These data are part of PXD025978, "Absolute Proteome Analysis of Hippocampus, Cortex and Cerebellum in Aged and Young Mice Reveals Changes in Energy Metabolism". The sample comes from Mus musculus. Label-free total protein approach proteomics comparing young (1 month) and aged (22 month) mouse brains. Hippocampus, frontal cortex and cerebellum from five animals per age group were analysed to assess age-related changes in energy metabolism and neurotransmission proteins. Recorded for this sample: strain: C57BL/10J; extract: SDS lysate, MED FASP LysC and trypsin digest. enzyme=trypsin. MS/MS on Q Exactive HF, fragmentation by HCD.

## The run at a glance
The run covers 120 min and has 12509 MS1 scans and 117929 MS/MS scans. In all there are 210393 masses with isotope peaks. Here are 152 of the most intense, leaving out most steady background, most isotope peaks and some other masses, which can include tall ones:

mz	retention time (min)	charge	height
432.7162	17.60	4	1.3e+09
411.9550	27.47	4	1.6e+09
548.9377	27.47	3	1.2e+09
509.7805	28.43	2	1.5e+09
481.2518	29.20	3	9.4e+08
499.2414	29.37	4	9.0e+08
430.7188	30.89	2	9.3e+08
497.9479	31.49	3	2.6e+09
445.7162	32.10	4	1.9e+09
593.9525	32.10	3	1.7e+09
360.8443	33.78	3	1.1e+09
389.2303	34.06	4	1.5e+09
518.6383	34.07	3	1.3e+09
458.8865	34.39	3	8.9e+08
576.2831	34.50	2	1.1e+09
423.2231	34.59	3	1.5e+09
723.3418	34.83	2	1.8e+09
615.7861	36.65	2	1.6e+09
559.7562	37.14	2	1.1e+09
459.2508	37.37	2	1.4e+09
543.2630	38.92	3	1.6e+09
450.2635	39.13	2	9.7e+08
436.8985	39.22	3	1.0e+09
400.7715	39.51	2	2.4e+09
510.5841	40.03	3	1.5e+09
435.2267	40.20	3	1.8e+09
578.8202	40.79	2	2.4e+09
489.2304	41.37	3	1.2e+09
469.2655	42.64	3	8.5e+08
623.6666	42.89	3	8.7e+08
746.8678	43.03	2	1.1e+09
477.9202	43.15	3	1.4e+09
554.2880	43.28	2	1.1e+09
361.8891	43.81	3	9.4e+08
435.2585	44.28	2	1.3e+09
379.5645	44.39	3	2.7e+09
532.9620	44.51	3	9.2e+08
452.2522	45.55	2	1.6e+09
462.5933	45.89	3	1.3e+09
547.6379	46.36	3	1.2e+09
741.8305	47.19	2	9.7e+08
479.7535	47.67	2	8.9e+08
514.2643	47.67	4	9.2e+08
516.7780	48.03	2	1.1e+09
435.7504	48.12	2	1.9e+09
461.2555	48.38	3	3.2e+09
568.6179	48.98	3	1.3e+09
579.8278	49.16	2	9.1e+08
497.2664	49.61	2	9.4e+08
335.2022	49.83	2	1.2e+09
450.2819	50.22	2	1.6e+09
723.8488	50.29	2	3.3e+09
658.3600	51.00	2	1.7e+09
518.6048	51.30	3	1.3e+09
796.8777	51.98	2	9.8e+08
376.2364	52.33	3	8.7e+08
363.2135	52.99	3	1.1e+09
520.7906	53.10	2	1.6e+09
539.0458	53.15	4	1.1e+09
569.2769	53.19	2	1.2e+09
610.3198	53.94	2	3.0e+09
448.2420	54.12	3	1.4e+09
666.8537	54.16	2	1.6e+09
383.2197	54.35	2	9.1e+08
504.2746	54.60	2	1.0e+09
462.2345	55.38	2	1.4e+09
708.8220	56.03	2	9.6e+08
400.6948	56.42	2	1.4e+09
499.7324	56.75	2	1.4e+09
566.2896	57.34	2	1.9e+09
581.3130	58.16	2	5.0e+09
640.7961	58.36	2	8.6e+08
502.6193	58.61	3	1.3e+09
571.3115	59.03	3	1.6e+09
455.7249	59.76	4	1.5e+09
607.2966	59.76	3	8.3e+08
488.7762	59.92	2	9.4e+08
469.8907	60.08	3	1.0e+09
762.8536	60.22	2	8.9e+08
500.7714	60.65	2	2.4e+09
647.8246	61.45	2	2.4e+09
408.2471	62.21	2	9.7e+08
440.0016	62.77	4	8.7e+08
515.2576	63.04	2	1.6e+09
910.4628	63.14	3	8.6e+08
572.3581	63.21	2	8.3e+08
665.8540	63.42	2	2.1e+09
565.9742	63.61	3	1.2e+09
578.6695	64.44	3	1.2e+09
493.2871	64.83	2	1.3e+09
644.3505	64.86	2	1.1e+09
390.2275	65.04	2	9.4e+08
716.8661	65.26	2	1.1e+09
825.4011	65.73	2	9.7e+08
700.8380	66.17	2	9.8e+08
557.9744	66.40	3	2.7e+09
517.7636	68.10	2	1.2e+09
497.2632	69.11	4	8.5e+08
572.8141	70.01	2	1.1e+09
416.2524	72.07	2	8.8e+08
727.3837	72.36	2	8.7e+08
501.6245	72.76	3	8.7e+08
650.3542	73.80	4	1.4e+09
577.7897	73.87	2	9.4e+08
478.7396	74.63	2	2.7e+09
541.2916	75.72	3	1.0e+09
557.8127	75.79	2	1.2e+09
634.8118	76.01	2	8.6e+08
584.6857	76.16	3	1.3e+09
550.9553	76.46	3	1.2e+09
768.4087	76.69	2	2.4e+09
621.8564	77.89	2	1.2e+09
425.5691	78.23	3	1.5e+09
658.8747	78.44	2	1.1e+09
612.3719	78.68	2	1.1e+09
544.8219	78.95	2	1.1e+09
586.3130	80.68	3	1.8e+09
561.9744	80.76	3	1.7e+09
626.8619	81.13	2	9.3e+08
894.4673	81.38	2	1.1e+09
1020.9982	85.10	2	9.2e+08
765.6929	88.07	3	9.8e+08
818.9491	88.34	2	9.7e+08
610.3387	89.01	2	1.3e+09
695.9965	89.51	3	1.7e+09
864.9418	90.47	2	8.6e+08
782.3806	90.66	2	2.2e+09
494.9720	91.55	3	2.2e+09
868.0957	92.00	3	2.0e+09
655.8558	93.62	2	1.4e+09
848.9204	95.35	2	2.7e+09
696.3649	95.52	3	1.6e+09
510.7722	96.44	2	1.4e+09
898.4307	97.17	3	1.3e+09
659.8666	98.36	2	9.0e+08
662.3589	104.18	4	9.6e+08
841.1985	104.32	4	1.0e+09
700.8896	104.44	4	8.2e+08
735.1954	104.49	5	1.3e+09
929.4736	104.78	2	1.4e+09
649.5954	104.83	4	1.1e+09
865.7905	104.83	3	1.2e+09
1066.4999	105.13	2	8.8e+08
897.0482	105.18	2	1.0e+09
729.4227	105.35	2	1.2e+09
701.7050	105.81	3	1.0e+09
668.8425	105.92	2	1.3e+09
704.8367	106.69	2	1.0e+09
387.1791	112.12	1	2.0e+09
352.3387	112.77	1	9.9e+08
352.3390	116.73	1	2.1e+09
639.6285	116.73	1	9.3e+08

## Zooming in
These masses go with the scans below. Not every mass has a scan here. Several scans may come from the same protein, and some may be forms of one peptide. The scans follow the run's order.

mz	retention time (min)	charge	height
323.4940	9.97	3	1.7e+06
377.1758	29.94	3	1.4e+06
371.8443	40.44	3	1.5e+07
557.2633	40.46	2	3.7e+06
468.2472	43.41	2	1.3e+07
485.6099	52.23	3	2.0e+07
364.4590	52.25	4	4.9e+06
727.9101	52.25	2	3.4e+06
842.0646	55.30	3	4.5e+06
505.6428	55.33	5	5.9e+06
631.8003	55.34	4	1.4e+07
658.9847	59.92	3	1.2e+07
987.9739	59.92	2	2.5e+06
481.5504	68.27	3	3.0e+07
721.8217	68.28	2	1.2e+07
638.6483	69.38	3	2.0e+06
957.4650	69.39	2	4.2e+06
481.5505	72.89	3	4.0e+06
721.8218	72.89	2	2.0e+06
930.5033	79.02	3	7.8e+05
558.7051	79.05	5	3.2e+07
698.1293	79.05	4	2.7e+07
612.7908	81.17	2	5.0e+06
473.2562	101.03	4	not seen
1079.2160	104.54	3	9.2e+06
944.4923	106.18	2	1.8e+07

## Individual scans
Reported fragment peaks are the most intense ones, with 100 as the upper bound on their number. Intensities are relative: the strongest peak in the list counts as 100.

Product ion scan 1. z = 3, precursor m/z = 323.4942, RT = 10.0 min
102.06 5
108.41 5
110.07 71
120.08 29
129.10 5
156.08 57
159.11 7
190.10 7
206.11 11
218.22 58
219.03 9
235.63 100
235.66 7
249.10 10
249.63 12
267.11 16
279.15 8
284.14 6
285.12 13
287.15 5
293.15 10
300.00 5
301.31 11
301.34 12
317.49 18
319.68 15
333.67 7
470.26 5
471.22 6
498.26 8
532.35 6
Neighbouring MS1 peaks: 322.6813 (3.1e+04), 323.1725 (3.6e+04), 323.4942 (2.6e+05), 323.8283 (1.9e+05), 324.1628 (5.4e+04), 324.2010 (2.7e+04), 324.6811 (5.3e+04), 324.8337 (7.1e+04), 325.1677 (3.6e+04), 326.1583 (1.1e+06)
Candidate: FRGHSVEH (almost certain, 98%)
Assignments: 102.06 = imm. E | 110.07 = imm. H | 120.08 = imm. F | 156.08 = y1 | 249.63 = b4^2 | 267.11 = y2-18 | 284.14 = b5-18^2 | 285.12 = y2 | 287.15 = b2-17 | 293.15 = b5^2 | 317.49 = prec-18^3 | 333.67 = b6-18^2 | 470.26 = a4 | 471.22 = y4 | 498.26 = b4

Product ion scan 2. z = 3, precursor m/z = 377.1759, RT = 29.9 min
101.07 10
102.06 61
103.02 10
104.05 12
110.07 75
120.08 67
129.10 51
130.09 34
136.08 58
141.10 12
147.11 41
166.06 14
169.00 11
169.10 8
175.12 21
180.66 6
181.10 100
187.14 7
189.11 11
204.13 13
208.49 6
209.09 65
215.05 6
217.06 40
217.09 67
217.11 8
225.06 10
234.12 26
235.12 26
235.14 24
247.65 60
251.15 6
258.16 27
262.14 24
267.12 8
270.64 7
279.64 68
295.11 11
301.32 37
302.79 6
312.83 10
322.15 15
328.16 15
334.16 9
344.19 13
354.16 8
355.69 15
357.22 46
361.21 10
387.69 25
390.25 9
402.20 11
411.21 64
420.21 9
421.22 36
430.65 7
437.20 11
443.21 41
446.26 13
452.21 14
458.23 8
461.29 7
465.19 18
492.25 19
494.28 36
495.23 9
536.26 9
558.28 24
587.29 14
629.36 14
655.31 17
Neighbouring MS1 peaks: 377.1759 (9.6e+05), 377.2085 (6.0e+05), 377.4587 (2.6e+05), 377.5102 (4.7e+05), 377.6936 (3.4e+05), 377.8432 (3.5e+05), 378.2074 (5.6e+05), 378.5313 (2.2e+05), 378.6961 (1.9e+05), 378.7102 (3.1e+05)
Candidate: EPECIHVM[Oxidation]R (almost certain, 99%)
Assignments: 102.06 = a1 | 104.05 = imm. M | 110.07 = imm. H | 175.12 = y1 | 209.09 = b2-18 | 247.65 = y4-64^2 | 258.16 = y2-64 | 279.64 = y4^2 | 322.15 = y2 | 354.16 = CIH internal | 355.69 = y6-64^2 | 357.22 = y3-64 | 387.69 = y6^2 | 420.21 = y7-64^2 | 421.22 = y3 | 443.21 = y7-18^2 | 452.21 = y7^2 | 494.28 = y4-64 | 558.28 = y4

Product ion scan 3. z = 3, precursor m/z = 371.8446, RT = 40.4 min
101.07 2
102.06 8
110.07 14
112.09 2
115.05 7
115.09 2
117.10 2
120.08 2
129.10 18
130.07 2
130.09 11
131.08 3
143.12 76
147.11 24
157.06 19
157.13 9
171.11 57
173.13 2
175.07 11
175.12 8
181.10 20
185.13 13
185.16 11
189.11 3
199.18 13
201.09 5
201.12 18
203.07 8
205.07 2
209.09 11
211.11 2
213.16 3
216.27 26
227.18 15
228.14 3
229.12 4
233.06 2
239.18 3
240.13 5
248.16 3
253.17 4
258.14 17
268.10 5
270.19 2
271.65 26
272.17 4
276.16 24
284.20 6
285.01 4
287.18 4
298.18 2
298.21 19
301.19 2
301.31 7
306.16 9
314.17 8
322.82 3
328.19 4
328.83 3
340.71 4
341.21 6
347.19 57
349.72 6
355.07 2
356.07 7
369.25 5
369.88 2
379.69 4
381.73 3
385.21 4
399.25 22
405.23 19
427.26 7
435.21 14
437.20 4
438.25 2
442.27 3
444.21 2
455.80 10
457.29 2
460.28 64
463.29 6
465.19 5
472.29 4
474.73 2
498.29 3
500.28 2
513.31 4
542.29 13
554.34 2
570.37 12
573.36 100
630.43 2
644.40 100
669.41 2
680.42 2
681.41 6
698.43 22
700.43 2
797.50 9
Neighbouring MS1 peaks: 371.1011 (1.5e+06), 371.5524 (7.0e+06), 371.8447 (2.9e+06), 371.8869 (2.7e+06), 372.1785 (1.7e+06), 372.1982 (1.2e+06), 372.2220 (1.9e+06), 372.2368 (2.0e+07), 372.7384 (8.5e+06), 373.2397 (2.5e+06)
Against scan 2, this peptide measures about 15.99 Da lighter. Shared peaks include scan 2's y1. Moved by the same mass, divided by the ion's charge: scan 2's y2 to 306.16, y3 to 405.23, y4 to 542.29, y4^2 to 271.65, y6^2 to 379.69.
Candidate: EPECIHVMR (highly likely, 90%)
Assignments: 102.06 = a1 | 110.07 = imm. H | 112.09 = imm. R-17 | 175.12 = y1 | 209.09 = b2-18 | 271.65 = y4^2 | 306.16 = y2 | 328.19 = y5^2 | 328.83 = y8^3 | 379.69 = y6^2 | 405.23 = y3 | 435.21 = y7-18^2 | 444.21 = y7^2 | 542.29 = y4

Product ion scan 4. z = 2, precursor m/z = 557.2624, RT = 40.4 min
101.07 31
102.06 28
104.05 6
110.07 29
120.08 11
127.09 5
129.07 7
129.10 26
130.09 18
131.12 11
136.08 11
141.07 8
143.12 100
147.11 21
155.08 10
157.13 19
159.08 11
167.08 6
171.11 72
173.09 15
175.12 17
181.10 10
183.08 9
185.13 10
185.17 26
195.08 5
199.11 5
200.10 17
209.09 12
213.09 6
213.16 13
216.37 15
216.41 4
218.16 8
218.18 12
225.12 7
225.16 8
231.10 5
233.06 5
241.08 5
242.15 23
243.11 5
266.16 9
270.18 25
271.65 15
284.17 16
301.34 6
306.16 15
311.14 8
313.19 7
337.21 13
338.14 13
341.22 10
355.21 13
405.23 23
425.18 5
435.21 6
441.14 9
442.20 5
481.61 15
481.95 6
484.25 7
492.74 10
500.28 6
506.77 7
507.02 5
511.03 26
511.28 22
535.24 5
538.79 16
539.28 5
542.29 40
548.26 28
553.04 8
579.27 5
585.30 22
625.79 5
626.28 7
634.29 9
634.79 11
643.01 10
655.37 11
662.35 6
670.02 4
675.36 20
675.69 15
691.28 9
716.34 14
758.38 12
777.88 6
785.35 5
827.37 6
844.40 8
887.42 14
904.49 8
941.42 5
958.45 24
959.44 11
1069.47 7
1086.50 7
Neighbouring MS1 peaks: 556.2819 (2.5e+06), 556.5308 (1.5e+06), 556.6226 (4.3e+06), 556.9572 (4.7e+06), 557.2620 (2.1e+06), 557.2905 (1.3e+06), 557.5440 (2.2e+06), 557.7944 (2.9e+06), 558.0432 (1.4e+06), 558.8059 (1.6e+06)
The same neutral mass as scan 3, at another charge and at about the same time. Recurring here: scan 3's y1, y2, y3, y4 and y4^2.
Candidate: EPECIHVMR (almost certain, 99%)
Assignments: 102.06 = a1 | 104.05 = imm. M | 110.07 = imm. H | 175.12 = y1 | 199.11 = a2 | 209.09 = b2-18 | 271.65 = y4^2 | 306.16 = y2 | 338.14 = b3-18 | 405.23 = y3 | 435.21 = y7-18^2 | 441.14 = b4-18 | 492.74 = y8^2 | 542.29 = y4 | 548.26 = prec-18^2 | 655.37 = y5 | 758.38 = y6 | 887.42 = y7
Likely also present: AVVLQAQNQMTEAHK [z=3] - 147.11 = y1 | 171.11 = b2 | 270.18 = b3 | 284.17 = y2 | 355.21 = y3 | 484.25 = y4 | 585.30 = y5 | 716.34 = y6 | 844.40 = y7 | 1086.50 = y9

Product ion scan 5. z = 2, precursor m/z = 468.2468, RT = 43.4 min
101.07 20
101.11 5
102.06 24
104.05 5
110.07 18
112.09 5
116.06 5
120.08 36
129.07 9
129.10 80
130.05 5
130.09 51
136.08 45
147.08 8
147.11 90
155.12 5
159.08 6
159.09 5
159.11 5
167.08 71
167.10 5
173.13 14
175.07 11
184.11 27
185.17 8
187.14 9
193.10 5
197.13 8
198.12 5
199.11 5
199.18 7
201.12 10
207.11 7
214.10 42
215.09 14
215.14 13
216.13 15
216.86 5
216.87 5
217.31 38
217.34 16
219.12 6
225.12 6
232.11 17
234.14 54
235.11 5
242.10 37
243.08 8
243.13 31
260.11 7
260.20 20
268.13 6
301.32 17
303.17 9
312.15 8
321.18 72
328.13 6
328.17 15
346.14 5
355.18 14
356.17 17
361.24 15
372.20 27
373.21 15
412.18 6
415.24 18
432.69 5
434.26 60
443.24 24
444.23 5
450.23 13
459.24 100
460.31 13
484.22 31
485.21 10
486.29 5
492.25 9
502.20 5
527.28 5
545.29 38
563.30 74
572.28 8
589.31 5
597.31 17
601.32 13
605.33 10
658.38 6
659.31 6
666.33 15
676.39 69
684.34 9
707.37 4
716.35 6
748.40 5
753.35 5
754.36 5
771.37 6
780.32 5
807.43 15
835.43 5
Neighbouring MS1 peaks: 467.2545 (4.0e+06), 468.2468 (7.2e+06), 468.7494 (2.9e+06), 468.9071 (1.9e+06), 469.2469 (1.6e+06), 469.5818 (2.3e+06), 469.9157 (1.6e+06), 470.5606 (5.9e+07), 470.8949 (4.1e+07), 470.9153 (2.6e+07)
Candidate: QMIELSSK (almost certain, 99%)
Assignments: 101.07 = a1 | 101.11 = imm. K | 102.06 = imm. E | 104.05 = imm. M | 129.10 = y1-18 | 130.09 = y1-17 | 147.08 = SS-28 internal | 147.11 = y1 | 173.13 = LS-28 internal | 175.07 = SS internal | 201.12 = LS internal | 215.14 = IE-28 internal | 216.13 = y2-18 | 225.12 = IE-18 internal | 232.11 = a2 | 234.14 = y2 | 242.10 = b2-18 | 243.08 = b2-17 | 243.13 = IE internal | 260.11 = b2 | 303.17 = y3-18 | 321.18 = y3 | 355.18 = b3-18 | 356.17 = b3-17 | 434.26 = y4 | 459.24 = prec-18^2 | 484.22 = b4-18 | 545.29 = y5-18 | 563.30 = y5 | 597.31 = b5-18 | 658.38 = y6-18 | 676.39 = y6 | 684.34 = b6-18 | 771.37 = b7-18 | 807.43 = y7

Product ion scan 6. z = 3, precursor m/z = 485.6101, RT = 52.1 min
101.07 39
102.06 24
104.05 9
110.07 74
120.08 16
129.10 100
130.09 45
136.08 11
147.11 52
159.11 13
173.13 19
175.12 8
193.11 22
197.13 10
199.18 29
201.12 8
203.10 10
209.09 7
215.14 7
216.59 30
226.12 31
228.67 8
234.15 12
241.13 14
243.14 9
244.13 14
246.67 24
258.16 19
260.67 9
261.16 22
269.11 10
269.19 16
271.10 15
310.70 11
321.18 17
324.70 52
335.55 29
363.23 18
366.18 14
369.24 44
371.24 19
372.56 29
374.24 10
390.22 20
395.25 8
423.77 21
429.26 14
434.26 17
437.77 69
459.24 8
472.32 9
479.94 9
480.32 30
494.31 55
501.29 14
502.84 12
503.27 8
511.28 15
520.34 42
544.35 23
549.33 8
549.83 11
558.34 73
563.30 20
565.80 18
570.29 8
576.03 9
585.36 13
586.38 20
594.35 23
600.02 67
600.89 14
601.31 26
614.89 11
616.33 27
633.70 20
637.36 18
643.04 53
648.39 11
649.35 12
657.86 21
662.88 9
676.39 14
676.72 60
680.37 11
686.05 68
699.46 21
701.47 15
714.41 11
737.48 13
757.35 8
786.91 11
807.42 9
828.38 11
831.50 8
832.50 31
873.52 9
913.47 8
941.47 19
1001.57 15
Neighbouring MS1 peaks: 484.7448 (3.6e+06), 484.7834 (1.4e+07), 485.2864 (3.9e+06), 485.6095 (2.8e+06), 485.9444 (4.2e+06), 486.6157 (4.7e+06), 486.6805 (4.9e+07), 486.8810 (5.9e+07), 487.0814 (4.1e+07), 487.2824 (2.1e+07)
Against scan 5, this peptide measures about 519.33 Da heavier. Recurring here: that scan's y1, y2, y3, y4, y5, y6 and y7.
Candidate: LRLHQMIELSSK (almost certain, 99%)
Assignments: 101.07 = imm. Q | 102.06 = imm. E | 104.05 = imm. M | 110.07 = imm. H | 129.10 = y1-18 | 130.09 = y1-17 | 147.11 = y1 | 234.15 = y2 | 260.67 = b4^2 | 321.18 = y3 | 324.70 = b5^2 | 390.22 = b6^2 | 434.26 = y4 | 459.24 = y8-18^2 | 479.94 = prec-17^3 | 511.28 = b8^2 | 520.34 = b4 | 563.30 = y5 | 648.39 = b5 | 676.39 = y6 | 807.42 = y7

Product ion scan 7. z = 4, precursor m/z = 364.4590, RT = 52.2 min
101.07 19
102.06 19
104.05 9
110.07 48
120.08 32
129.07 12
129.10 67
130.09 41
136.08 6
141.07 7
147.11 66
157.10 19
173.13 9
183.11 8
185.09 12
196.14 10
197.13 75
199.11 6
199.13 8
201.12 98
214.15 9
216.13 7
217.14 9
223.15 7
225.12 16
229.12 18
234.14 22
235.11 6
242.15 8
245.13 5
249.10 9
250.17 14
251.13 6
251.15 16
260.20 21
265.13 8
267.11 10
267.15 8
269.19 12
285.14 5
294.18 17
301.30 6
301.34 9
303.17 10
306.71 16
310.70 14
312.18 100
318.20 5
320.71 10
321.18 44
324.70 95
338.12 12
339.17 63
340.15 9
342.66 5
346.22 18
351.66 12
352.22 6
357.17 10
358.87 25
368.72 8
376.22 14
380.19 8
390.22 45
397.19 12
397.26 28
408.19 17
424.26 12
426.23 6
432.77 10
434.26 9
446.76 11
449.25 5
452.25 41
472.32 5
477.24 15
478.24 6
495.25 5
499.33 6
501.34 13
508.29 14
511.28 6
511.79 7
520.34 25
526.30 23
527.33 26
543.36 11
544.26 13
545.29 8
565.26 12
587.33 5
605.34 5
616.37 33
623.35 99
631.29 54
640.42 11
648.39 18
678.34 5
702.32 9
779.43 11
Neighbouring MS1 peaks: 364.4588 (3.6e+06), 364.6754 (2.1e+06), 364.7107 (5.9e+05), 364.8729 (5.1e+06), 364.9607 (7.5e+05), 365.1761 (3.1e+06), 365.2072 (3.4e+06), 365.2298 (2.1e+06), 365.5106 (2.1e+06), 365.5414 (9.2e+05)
The same neutral mass as scan 6, at another charge and at about the same time. Recurring here: scan 6's b5, b5^2, b6^2, b8^2, y1, y2, y3 and y4.
Candidate: LRLHQMIELSSK (almost certain, 99%)
Assignments: 101.07 = imm. Q | 102.06 = imm. E | 104.05 = imm. M | 110.07 = imm. H | 129.10 = y1-18 | 130.09 = y1-17 | 147.11 = y1 | 216.13 = y2-18 | 234.14 = y2 | 321.18 = y3 | 324.70 = b5^2 | 390.22 = b6^2 | 434.26 = y4 | 446.76 = b7^2 | 511.28 = b8^2 | 511.79 = b8^2+i | 520.34 = b4 | 648.39 = b5 | 779.43 = b6
Likely also present: QLDLPEHLK [z=3] - 242.15 = b2 | 260.20 = y2 | 357.17 = b3 | 397.26 = y3 | 526.30 = y4 | 623.35 = y5

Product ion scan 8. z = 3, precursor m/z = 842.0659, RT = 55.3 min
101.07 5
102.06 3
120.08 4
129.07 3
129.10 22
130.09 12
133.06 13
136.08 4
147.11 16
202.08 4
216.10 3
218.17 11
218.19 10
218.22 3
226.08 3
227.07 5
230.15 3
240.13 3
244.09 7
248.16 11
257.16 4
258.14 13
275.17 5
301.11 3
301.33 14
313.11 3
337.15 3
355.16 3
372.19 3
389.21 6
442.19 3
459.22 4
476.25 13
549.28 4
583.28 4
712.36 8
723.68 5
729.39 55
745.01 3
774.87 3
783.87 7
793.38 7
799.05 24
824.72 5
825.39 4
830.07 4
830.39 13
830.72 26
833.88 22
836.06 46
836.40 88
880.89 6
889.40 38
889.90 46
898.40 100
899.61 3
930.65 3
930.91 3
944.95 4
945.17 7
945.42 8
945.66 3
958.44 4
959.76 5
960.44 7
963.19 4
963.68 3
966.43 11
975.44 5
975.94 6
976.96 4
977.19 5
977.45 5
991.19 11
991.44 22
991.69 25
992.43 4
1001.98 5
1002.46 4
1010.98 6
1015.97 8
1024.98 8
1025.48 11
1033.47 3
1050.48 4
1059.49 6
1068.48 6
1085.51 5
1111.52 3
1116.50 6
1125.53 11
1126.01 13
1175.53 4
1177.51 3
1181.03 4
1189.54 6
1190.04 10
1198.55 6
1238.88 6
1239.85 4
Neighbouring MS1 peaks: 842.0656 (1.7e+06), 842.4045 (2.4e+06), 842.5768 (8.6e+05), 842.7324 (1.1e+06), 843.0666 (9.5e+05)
Candidate: EPECIHVMRRWEGGDPGVSNQK (highly likely, 90%)
Assignments: 101.07 = imm. Q | 102.06 = a1 | 129.10 = y1-18 | 130.09 = y1-17 | 147.11 = y1 | 202.08 = SN internal | 226.08 = EGG-18 internal | 244.09 = EGG internal | 257.16 = y2-18 | 258.14 = y2-17 | 275.17 = y2 | 372.19 = y3-17 | 389.21 = y3 | 459.22 = y4-17 | 476.25 = y4 | 583.28 = PGVSNQ internal | 712.36 = y7-17 | 723.68 = y19^3 | 729.39 = y7 | 774.87 = b12-18^2 | 783.87 = b12^2 | 799.05 = y21^3 | 836.06 = prec-18^3 | 836.40 = prec-17^3 | 889.40 = b15-18^2 | 889.90 = b15-17^2 | 898.40 = b15^2 | 958.44 = y10 | 966.43 = b17-18^2 | 975.44 = b17^2 | 975.94 = b17^2+i | 1015.97 = b18-18^2 | 1024.98 = b18^2 | 1025.48 = b18^2+i | 1059.49 = b19-18^2 | 1068.48 = b19^2 | 1116.50 = b20-18^2 | 1125.53 = b20^2 | 1181.03 = b21-17^2 | 1189.54 = b21^2 | 1190.04 = b21^2+i

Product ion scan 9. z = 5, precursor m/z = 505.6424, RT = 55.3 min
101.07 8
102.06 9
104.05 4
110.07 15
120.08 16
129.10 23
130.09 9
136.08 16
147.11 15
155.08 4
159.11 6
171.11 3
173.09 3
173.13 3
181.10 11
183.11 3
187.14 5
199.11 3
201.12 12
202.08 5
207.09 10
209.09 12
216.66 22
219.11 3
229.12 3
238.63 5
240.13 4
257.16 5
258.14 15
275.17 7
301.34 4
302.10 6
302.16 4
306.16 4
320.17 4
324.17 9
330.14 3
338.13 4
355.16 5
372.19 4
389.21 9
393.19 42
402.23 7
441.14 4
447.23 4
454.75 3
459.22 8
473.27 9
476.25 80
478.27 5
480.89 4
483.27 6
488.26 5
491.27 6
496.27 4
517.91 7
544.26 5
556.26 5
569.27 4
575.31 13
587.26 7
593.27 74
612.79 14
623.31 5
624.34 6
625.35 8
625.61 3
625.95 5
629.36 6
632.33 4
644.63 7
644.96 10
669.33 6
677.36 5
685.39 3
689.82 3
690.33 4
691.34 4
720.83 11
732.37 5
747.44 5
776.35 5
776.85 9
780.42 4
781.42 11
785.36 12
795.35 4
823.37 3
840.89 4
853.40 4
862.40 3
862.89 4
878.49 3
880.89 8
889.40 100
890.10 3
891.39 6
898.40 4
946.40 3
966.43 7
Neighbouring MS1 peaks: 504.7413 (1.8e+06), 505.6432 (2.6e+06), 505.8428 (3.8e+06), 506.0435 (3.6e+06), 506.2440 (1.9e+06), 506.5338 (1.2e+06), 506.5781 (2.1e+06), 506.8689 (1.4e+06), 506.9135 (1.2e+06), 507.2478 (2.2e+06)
Same neutral mass as scan 8, in a different charge state and at about the same time. Shared peaks include scan 8's b15^2, y1, y2, y3 and y4.
Candidate: EPECIHVMRRWEGGDPGVSNQK (highly likely, 90%)
Assignments: 101.07 = imm. Q | 102.06 = a1 | 104.05 = imm. M | 110.07 = imm. H | 129.10 = y1-18 | 130.09 = y1-17 | 147.11 = y1 | 199.11 = a2 | 209.09 = b2-18 | 238.63 = y4^2 | 257.16 = y2-18 | 258.14 = y2-17 | 275.17 = y2 | 330.14 = SNQ internal | 338.13 = b3-18 | 372.19 = y3-17 | 389.21 = y3 | 441.14 = b4-18 | 459.22 = y4-17 | 476.25 = y4 | 544.26 = y11^2 | 575.31 = y5 | 632.33 = y6 | 840.89 = b14^2 | 889.40 = b15-18^2 | 898.40 = b15^2 | 966.43 = b17-18^2

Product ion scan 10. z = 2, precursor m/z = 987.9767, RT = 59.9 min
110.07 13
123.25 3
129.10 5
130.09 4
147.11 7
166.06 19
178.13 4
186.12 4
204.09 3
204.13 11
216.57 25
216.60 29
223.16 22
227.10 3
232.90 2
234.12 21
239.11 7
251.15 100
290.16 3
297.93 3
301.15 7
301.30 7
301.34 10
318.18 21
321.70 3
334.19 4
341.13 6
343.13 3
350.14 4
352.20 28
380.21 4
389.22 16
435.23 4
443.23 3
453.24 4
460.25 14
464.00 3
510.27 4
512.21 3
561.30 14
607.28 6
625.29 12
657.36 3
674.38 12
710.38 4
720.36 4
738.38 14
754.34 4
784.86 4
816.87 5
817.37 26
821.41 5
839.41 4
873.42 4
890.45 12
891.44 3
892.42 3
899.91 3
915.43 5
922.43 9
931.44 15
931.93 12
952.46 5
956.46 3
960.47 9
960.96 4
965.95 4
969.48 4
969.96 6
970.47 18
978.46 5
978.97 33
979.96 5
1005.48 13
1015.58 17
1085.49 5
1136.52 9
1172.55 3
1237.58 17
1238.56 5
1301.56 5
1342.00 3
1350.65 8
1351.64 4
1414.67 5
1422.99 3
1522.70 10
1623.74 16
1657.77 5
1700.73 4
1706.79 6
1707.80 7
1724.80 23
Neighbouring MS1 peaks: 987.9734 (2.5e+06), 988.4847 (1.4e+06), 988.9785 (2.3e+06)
Candidate: LHTTGDLTMDTDLTAANGK (almost certain, 99%)
Assignments: 110.07 = imm. H | 129.10 = y1-18 | 130.09 = y1-17 | 147.11 = y1 | 186.12 = y2-18 | 204.13 = y2 | 223.16 = a2 | 239.11 = HT internal | 251.15 = b2 | 301.15 = y3-17 | 318.18 = y3 | 334.19 = b3-18 | 352.20 = b3 | 389.22 = y4 | 435.23 = b4-18 | 443.23 = y5-17 | 453.24 = b4 | 460.25 = y5 | 510.27 = b5 | 561.30 = y6 | 607.28 = b6-18 | 625.29 = b6 | 657.36 = y7-17 | 674.38 = y7 | 710.38 = a7 | 720.36 = b7-18 | 738.38 = b7 | 784.86 = b15-18^2 | 821.41 = b8-18 | 839.41 = b8 | 873.42 = y9-17 | 890.45 = y9 | 922.43 = y18-18^2 | 931.44 = y18^2 | 952.46 = b9-18 | 970.47 = b9 | 978.97 = prec-18^2 | 1005.48 = y10 | 1085.49 = b10 | 1136.52 = y11 | 1237.58 = y12 | 1301.56 = b12 | 1350.65 = y13 | 1414.67 = b13 | 1522.70 = y15 | 1623.74 = y16 | 1657.77 = b16 | 1706.79 = y17-18 | 1707.80 = y17-18+i | 1724.80 = y17

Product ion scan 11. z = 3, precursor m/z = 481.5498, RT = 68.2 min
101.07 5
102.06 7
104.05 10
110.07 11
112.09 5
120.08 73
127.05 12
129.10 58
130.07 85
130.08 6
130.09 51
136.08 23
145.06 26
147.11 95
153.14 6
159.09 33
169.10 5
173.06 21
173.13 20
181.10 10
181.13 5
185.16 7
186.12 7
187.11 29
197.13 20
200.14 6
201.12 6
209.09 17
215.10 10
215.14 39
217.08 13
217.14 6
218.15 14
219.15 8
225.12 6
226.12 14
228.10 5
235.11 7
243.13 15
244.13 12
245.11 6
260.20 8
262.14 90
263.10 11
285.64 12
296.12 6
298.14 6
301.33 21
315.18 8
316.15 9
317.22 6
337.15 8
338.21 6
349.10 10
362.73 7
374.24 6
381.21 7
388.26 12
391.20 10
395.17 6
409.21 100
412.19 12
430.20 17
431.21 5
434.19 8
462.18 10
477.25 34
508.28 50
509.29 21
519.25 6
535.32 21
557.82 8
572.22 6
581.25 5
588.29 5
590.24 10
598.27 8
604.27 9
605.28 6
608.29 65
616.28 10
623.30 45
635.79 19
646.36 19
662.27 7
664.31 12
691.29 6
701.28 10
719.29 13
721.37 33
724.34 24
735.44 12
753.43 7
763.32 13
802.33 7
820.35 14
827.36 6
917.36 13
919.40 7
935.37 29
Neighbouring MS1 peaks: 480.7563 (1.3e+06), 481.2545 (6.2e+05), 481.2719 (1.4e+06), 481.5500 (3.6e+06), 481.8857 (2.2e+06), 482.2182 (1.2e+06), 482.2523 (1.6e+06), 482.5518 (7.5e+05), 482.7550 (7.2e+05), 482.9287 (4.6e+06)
Candidate: DGTRWCTDVFDK (almost certain, 99%)
Assignments: 112.09 = imm. R-17 | 120.08 = imm. F | 129.10 = y1-18 | 130.09 = y1-17 | 145.06 = a2 | 147.11 = y1 | 159.09 = imm. W | 173.06 = b2 | 187.11 = DV-28 internal | 215.10 = DV internal | 217.08 = TD internal | 235.11 = FD-28 internal | 244.13 = y2-18 | 245.11 = y2-17 | 262.14 = y2 | 263.10 = FD internal | 298.14 = TDV-18 internal | 315.18 = GTR internal | 316.15 = TDV internal | 391.20 = y3-18 | 409.21 = y3 | 412.19 = b4-18 | 430.20 = b4 | 508.28 = y4 | 588.29 = a5 | 598.27 = b5-18 | 616.28 = b5 | 623.30 = y5 | 635.79 = y10^2 | 664.31 = y11^2 | 691.29 = a6 | 701.28 = b6-18 | 719.29 = b6 | 724.34 = y6 | 802.33 = b7-18 | 820.35 = b7 | 827.36 = y7 | 917.36 = b8-18 | 935.37 = b8
Likely also present: ELIMCNIK [z=2] - 243.13 = b2 | 260.20 = y2 | 374.24 = y3 | 477.25 = y4 | 608.29 = y5 | 721.37 = y6

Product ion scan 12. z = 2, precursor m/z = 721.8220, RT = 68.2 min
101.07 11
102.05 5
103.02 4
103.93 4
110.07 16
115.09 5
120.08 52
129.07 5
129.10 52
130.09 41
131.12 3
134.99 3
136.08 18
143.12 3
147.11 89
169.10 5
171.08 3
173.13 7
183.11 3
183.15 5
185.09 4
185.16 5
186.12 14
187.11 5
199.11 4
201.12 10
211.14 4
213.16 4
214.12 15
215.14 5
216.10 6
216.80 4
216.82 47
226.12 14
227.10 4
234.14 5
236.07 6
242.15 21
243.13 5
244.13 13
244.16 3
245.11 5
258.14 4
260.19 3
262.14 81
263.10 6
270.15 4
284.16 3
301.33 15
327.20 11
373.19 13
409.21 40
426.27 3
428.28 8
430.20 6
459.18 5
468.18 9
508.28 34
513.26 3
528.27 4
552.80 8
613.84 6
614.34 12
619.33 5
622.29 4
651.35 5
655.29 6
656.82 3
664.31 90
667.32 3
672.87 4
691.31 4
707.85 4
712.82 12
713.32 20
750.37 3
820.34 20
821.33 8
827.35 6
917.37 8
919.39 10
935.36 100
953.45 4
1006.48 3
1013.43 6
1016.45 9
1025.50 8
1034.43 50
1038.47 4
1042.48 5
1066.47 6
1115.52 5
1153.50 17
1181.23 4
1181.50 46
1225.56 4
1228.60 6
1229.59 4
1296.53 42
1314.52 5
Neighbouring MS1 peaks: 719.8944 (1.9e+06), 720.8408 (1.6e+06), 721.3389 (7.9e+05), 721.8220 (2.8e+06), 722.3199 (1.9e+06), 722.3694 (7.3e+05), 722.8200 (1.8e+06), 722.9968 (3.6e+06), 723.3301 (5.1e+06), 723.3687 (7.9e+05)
The same neutral mass as scan 11, at another charge and at about the same time. Recurring here: that scan's b7, b8, y1, y2, y3, y4, y7 and y11^2.
Candidate: DGTRWCTDVFDK (almost certain, 99%)
Assignments: 120.08 = imm. F | 129.10 = y1-18 | 130.09 = y1-17 | 147.11 = y1 | 244.13 = y2-18 | 245.11 = y2-17 | 262.14 = y2 | 263.10 = FD internal | 409.21 = y3 | 430.20 = b4 | 459.18 = b8-18^2 | 468.18 = b8^2 | 508.28 = y4 | 664.31 = y11^2 | 712.82 = prec-18^2 | 713.32 = prec-18^2+i | 820.34 = b7 | 827.35 = y7 | 935.36 = b8 | 1013.43 = y8 | 1034.43 = b9 | 1153.50 = a10 | 1181.50 = b10 | 1296.53 = b11

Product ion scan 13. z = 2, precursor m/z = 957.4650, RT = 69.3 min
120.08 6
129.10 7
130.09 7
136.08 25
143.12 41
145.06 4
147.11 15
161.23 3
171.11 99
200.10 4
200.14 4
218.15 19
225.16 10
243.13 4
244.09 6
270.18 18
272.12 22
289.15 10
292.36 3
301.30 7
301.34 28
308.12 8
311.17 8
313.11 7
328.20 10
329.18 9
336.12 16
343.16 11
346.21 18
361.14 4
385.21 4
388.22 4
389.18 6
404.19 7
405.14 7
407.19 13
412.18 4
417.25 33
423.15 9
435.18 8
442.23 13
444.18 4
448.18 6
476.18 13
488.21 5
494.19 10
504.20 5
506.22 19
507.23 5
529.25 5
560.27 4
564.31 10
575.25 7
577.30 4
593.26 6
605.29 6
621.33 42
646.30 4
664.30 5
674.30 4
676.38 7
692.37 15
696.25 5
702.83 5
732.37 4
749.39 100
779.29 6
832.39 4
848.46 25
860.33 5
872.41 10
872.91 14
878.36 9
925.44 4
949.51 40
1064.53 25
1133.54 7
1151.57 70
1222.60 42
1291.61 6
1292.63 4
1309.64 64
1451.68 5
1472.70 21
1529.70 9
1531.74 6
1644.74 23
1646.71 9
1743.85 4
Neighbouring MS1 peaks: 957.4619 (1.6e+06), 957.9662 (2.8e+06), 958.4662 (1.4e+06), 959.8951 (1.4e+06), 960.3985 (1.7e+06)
Candidate: AVVN[Deamidated]GYSASDTVGAGFAQAK (almost certain, 99%)
Assignments: 120.08 = imm. F | 129.10 = y1-18 | 130.09 = y1-17 | 136.08 = imm. Y | 143.12 = a2 | 147.11 = y1 | 171.11 = b2 | 200.10 = AQ internal | 200.14 = y2-18 | 218.15 = y2 | 270.18 = b3 | 272.12 = VN[Deamidated]G internal | 308.12 = GYS internal | 328.20 = y3-18 | 329.18 = y3-17 | 336.12 = N[Deamidated]GY internal | 346.21 = y3 | 385.21 = b4 | 404.19 = GFAQ internal | 417.25 = y4 | 423.15 = N[Deamidated]GYS internal | 435.18 = VN[Deamidated]GY internal | 442.23 = b5 | 564.31 = y5 | 577.30 = a6 | 605.29 = b6 | 621.33 = y6 | 692.37 = y7 | 732.37 = y8-17 | 749.39 = y8 | 832.39 = b9-18 | 848.46 = y9 | 872.41 = y18^2 | 872.91 = y18^2+i | 949.51 = y10 | 1064.53 = y11 | 1151.57 = y12 | 1222.60 = y13 | 1309.64 = y14 | 1472.70 = y15 | 1644.74 = y17

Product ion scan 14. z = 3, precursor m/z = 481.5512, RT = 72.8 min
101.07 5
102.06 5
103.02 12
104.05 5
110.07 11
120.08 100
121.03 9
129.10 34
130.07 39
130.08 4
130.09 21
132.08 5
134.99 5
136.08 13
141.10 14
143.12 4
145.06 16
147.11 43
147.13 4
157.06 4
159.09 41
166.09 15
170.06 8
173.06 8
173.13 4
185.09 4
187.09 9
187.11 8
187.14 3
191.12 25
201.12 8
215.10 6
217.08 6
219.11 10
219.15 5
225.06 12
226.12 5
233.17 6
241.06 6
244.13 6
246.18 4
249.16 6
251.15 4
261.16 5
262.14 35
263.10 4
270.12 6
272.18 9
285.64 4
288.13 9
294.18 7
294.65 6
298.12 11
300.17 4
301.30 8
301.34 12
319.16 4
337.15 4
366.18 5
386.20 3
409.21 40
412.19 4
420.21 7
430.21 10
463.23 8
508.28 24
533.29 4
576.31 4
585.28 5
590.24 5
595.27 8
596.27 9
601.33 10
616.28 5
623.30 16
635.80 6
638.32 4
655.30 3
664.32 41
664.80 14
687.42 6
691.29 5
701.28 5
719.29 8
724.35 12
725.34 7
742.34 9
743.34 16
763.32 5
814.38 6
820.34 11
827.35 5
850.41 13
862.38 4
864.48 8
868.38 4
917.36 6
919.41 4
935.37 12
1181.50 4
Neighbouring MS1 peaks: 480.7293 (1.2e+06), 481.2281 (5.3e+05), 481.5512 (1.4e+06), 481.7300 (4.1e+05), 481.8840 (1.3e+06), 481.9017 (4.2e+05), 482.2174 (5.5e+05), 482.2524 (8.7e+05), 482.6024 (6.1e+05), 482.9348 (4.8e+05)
Same neutral mass as scan 12, at another charge, but 5 min later. Shared peaks include scan 12's b7, b8, b10, y1, y2, y3, y4 and y7.
Candidate: DGTRWCTDVFDK (almost certain, 99%)
Assignments: 120.08 = imm. F | 129.10 = y1-18 | 130.09 = y1-17 | 145.06 = a2 | 147.11 = y1 | 159.09 = imm. W | 173.06 = b2 | 187.11 = DV-28 internal | 215.10 = DV internal | 217.08 = TD internal | 244.13 = y2-18 | 262.14 = y2 | 263.10 = FD internal | 409.21 = y3 | 412.19 = b4-18 | 430.21 = b4 | 508.28 = y4 | 585.28 = y9^2 | 616.28 = b5 | 623.30 = y5 | 635.80 = y10^2 | 655.30 = y11-18^2 | 691.29 = a6 | 701.28 = b6-18 | 719.29 = b6 | 724.35 = y6 | 820.34 = b7 | 827.35 = y7 | 917.36 = b8-18 | 935.37 = b8 | 1181.50 = b10

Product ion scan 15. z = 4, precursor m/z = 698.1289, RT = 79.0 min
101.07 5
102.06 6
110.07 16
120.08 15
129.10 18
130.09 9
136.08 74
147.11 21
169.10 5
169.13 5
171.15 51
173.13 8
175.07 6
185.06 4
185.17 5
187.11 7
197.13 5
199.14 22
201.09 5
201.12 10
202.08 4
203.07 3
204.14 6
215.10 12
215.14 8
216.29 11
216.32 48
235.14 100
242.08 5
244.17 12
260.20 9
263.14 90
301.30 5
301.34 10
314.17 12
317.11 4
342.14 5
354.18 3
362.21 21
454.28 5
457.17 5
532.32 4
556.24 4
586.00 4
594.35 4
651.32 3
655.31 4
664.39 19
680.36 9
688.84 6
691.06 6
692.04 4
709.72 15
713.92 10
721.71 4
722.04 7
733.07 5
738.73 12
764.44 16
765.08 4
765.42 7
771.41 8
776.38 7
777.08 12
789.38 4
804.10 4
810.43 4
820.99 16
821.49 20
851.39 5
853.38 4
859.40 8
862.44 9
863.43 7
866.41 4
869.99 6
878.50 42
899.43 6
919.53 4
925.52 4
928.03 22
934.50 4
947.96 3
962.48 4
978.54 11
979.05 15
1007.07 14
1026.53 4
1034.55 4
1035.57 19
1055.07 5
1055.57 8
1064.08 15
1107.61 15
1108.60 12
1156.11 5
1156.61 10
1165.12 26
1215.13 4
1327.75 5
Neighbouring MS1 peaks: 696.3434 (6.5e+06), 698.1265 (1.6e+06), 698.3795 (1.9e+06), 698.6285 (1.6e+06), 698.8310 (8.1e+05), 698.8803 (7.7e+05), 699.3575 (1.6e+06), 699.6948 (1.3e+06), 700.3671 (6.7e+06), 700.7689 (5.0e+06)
Candidate: YVVVDSGGGTVDLTVHQIRLPEGHLK (almost certain, 99%)
Assignments: 101.07 = imm. Q | 102.06 = imm. E | 110.07 = imm. H | 129.10 = y1-18 | 130.09 = y1-17 | 136.08 = imm. Y | 147.11 = y1 | 171.15 = VV-28 internal | 173.13 = TV-28 internal | 175.07 = DS-28 internal | 185.06 = DS-18 internal | 187.11 = VD-28 internal | 197.13 = LT-18 internal | 199.14 = VV internal | 201.12 = TV internal | 202.08 = SGG internal | 203.07 = DS internal | 215.10 = VD internal | 215.14 = LT internal | 235.14 = a2 | 260.20 = y2 | 263.14 = b2 | 314.17 = VVD internal | 362.21 = b3 | 454.28 = y4 | 586.00 = y15^3 | 664.39 = y11^2 | 680.36 = y6 | 709.72 = y20^3 | 713.92 = y12^2 | 738.73 = y21^3 | 764.44 = y13^2 | 777.08 = y22^3 | 820.99 = y14^2 | 821.49 = y14^2+i | 869.99 = y15-17^2 | 878.50 = y15^2 | 919.53 = y16-17^2 | 928.03 = y16^2 | 978.54 = y17^2 | 1007.07 = y18^2 | 1035.57 = y19^2 | 1055.07 = y20-18^2 | 1055.57 = b20^2 | 1064.08 = y20^2 | 1107.61 = y21^2 | 1156.11 = y22-18^2 | 1156.61 = y22-17^2 | 1165.12 = y22^2 | 1327.75 = y11

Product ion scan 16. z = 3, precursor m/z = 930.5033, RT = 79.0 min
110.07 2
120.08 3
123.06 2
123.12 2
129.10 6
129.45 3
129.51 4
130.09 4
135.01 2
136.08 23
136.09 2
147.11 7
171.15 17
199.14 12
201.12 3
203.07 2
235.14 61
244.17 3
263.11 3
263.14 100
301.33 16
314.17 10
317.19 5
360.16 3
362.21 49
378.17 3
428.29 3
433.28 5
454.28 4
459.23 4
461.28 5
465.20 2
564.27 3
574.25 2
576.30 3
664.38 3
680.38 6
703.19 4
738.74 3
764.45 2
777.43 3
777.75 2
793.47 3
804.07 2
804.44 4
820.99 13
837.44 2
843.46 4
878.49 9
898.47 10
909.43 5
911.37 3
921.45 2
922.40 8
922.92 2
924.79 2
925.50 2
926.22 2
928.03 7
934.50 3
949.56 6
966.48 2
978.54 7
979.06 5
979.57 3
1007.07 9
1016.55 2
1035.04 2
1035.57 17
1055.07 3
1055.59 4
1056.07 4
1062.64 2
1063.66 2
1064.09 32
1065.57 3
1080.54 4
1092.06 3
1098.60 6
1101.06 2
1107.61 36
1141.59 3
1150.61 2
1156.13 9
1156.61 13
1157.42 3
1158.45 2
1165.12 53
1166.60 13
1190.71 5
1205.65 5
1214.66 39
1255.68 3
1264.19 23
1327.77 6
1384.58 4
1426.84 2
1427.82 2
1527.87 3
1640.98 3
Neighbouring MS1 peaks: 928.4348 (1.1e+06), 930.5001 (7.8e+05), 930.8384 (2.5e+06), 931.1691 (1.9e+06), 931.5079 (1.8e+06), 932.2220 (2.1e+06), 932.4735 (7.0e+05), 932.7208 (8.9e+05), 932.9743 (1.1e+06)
Same neutral mass as scan 15, at another charge and at about the same time. Recurring here: that scan's y15^2, y16^2, y17^2, y18^2, y19^2, y20^2, y21^2 and y22^2.
Candidate: YVVVDSGGGTVDLTVHQIRLPEGHLK (almost certain, 99%)
Assignments: 110.07 = imm. H | 129.10 = y1-18 | 130.09 = y1-17 | 136.08 = imm. Y | 147.11 = y1 | 171.15 = VV-28 internal | 199.14 = VV internal | 201.12 = TV internal | 203.07 = DS internal | 235.14 = a2 | 263.14 = b2 | 314.17 = VVD internal | 362.21 = b3 | 433.28 = a4 | 454.28 = y4 | 461.28 = b4 | 576.30 = b5 | 664.38 = y11^2 | 680.38 = y6 | 764.45 = y13^2 | 793.47 = y7 | 820.99 = y14^2 | 878.49 = y15^2 | 928.03 = y16^2 | 949.56 = y8 | 978.54 = y17^2 | 1007.07 = y18^2 | 1035.57 = y19^2 | 1055.07 = y20-18^2 | 1055.59 = b20^2 | 1062.64 = y9 | 1064.09 = y20^2 | 1098.60 = y21-18^2 | 1107.61 = y21^2 | 1156.13 = y22-18^2 | 1156.61 = y22-17^2 | 1165.12 = y22^2 | 1190.71 = y10 | 1205.65 = y23-18^2 | 1214.66 = y23^2 | 1255.68 = y24-17^2 | 1264.19 = y24^2 | 1327.77 = y11 | 1426.84 = y12 | 1527.87 = y13 | 1640.98 = y14

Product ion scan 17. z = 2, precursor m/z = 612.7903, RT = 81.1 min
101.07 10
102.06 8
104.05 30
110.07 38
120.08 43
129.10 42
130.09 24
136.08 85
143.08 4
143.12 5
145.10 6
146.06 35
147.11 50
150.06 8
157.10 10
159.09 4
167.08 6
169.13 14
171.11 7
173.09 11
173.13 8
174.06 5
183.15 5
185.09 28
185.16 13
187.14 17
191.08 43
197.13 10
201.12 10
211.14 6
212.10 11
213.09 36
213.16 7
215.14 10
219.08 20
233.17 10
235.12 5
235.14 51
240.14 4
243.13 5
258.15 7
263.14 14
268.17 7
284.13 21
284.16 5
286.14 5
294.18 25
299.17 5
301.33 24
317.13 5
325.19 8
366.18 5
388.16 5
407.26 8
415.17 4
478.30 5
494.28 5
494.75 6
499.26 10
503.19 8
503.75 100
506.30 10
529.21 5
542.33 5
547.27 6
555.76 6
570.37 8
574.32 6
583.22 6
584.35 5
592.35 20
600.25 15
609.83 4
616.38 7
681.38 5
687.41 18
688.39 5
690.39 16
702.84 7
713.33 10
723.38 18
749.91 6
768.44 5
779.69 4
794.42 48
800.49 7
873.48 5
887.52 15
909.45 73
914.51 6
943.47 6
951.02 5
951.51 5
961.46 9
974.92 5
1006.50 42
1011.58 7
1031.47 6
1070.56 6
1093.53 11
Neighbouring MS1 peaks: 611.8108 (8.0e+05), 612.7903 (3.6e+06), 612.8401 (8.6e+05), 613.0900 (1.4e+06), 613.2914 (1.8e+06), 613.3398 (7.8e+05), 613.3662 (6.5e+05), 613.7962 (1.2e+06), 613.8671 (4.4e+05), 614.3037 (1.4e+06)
Candidate: MSPDAMNALFK (almost certain, 99%)
Assignments: 104.05 = imm. M | 120.08 = imm. F | 129.10 = y1-18 | 130.09 = y1-17 | 147.11 = y1 | 191.08 = a2 | 219.08 = b2 | 284.13 = PDA internal | 294.18 = y2 | 299.17 = NAL internal | 317.13 = AMN internal | 388.16 = AMNA internal | 407.26 = y3 | 415.17 = PDAM internal | 478.30 = y4 | 494.75 = y9-18^2 | 503.75 = y9^2 | 529.21 = PDAMN internal | 547.27 = y10^2 | 592.35 = y5 | 600.25 = PDAMNA internal | 723.38 = y6 | 794.42 = y7 | 909.45 = y8 | 1006.50 = y9 | 1093.53 = y10

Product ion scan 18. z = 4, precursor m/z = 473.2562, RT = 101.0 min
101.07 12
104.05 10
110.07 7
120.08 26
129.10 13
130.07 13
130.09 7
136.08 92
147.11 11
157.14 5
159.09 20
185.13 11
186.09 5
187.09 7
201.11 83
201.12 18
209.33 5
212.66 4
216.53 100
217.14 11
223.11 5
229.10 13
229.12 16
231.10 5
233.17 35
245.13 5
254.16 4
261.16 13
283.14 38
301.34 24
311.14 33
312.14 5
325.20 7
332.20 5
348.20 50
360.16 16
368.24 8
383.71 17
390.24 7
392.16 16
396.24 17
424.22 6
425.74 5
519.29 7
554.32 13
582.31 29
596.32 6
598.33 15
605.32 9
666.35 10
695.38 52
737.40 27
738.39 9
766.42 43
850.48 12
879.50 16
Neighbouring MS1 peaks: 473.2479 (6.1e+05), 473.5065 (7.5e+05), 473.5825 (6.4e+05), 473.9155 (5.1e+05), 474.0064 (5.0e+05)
Candidate: RPAAWVDLMIAFESRK (almost certain, 99%)
Assignments: 104.05 = imm. M | 120.08 = imm. F | 129.10 = y1-18 | 130.09 = y1-17 | 147.11 = y1 | 159.09 = imm. W | 254.16 = b2 | 283.14 = b5-17^2 | 325.20 = b3 | 332.20 = IAF internal | 360.16 = DLM internal | 368.24 = a4 | 390.24 = y3 | 396.24 = b4 | 425.74 = y7^2 | 519.29 = y4 | 554.32 = a5 | 582.31 = b5 | 596.32 = y10-18^2 | 605.32 = y10^2 | 666.35 = y5 | 737.40 = y6 | 850.48 = y7

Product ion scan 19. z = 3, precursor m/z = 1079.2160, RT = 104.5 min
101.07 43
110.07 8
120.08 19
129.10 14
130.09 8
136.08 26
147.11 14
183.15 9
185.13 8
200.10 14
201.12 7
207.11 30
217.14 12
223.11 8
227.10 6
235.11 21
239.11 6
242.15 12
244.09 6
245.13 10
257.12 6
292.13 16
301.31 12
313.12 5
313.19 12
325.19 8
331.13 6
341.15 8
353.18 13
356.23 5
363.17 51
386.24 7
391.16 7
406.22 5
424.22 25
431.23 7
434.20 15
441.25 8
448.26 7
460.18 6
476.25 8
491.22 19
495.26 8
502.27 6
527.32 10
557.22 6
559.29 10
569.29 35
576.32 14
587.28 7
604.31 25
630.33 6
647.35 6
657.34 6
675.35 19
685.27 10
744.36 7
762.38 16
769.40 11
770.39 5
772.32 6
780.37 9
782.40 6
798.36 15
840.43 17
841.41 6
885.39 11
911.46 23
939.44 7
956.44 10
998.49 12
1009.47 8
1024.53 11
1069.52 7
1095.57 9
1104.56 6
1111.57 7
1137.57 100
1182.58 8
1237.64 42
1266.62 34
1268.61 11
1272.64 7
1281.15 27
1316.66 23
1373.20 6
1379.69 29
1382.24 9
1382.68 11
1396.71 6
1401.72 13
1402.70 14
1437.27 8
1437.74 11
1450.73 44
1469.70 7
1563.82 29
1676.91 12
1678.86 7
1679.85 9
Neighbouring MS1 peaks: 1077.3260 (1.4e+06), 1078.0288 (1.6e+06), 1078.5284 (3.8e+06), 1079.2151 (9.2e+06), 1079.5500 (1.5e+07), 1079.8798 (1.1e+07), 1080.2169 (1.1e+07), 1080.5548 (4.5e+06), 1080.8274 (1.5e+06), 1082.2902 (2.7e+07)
Candidate: AYQAGLASPENSEQLIIALEPEAASIYCRK (almost certain, 99%)
Assignments: 101.07 = imm. Q | 129.10 = y1-18 | 130.09 = y1-17 | 136.08 = imm. Y | 147.11 = y1 | 185.13 = LA internal | 200.10 = QA internal | 201.12 = SI internal | 207.11 = a2 | 227.10 = PE internal | 235.11 = b2 | 242.15 = QL internal | 244.09 = EN internal | 257.12 = QAG internal | 292.13 = YQ internal | 313.12 = ENS-18 internal | 313.19 = AGLA internal | 331.13 = ENS internal | 341.15 = PEN internal | 363.17 = b3 | 406.22 = y3 | 434.20 = b4 | 491.22 = b5 | 557.22 = PENSE internal | 569.29 = y4 | 576.32 = a6 | 587.28 = b6-17 | 604.31 = b6 | 647.35 = a7 | 657.34 = b7-18 | 675.35 = b7 | 744.36 = b8-18 | 762.38 = b8 | 769.40 = y6 | 782.40 = y14^2 | 841.41 = b9-18 | 1137.57 = y10 | 1237.64 = y22^2 | 1266.62 = y11 | 1272.64 = y23-17^2 | 1281.15 = y23^2 | 1316.66 = y24^2 | 1373.20 = y25^2 | 1379.69 = y12 | 1401.72 = y26^2 | 1450.73 = y13 | 1563.82 = y14 | 1676.91 = y15

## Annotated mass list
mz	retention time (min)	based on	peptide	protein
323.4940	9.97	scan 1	FRGHSVEH	Hspa12a
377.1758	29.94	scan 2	EPECIHVM[Oxidation]R	Hspa12a
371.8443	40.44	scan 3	EPECIHVMR	Hspa12a
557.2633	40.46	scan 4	EPECIHVMR	Hspa12a
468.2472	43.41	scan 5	QMIELSSK	Hspa12a
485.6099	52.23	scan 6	LRLHQMIELSSK	Hspa12a
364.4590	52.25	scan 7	LRLHQMIELSSK	Hspa12a
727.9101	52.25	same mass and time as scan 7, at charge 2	LRLHQMIELSSK	Hspa12a
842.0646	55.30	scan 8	EPECIHVMRRWEGGDPGVSNQK	Hspa12a
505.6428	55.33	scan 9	EPECIHVMRRWEGGDPGVSNQK	Hspa12a
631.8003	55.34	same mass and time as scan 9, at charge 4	EPECIHVMRRWEGGDPGVSNQK	Hspa12a
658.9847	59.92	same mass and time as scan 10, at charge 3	LHTTGDLTMDTDLTAANGK	Hspa12a
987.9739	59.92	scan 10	LHTTGDLTMDTDLTAANGK	Hspa12a
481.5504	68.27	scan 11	DGTRWCTDVFDK	Hspa12a
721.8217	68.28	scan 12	DGTRWCTDVFDK	Hspa12a
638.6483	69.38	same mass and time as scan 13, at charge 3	AVVN[Deamidated]GYSASDTVGAGFAQAK	Hspa12a
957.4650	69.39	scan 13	AVVN[Deamidated]GYSASDTVGAGFAQAK	Hspa12a
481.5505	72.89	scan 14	DGTRWCTDVFDK	Hspa12a
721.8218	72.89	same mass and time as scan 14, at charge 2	DGTRWCTDVFDK	Hspa12a
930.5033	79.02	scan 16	YVVVDSGGGTVDLTVHQIRLPEGHLK	Hspa12a
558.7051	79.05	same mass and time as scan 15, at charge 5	YVVVDSGGGTVDLTVHQIRLPEGHLK	Hspa12a
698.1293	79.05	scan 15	YVVVDSGGGTVDLTVHQIRLPEGHLK	Hspa12a
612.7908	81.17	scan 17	MSPDAMNALFK	Hspa12a
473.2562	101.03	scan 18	RPAAWVDLMIAFESRK	Hspa12a
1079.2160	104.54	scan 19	AYQAGLASPENSEQLIIALEPEAASIYCRK	Hspa12a
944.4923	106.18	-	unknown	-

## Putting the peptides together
- Scans 1, 2, 3, 4, 5, 6, 7, 8, 9, 10, 11, 12, 13, 14, 15, 16, 17, 18 and 19: 12 peptides of Heat shock 70 kDa protein 12A (Hspa12a, Q8K0U4). These scans cover residues 77-98, 143-161, 219-280, 311-336, 375-390, 416-423, 443-453 and 559-570 of its 675 residues.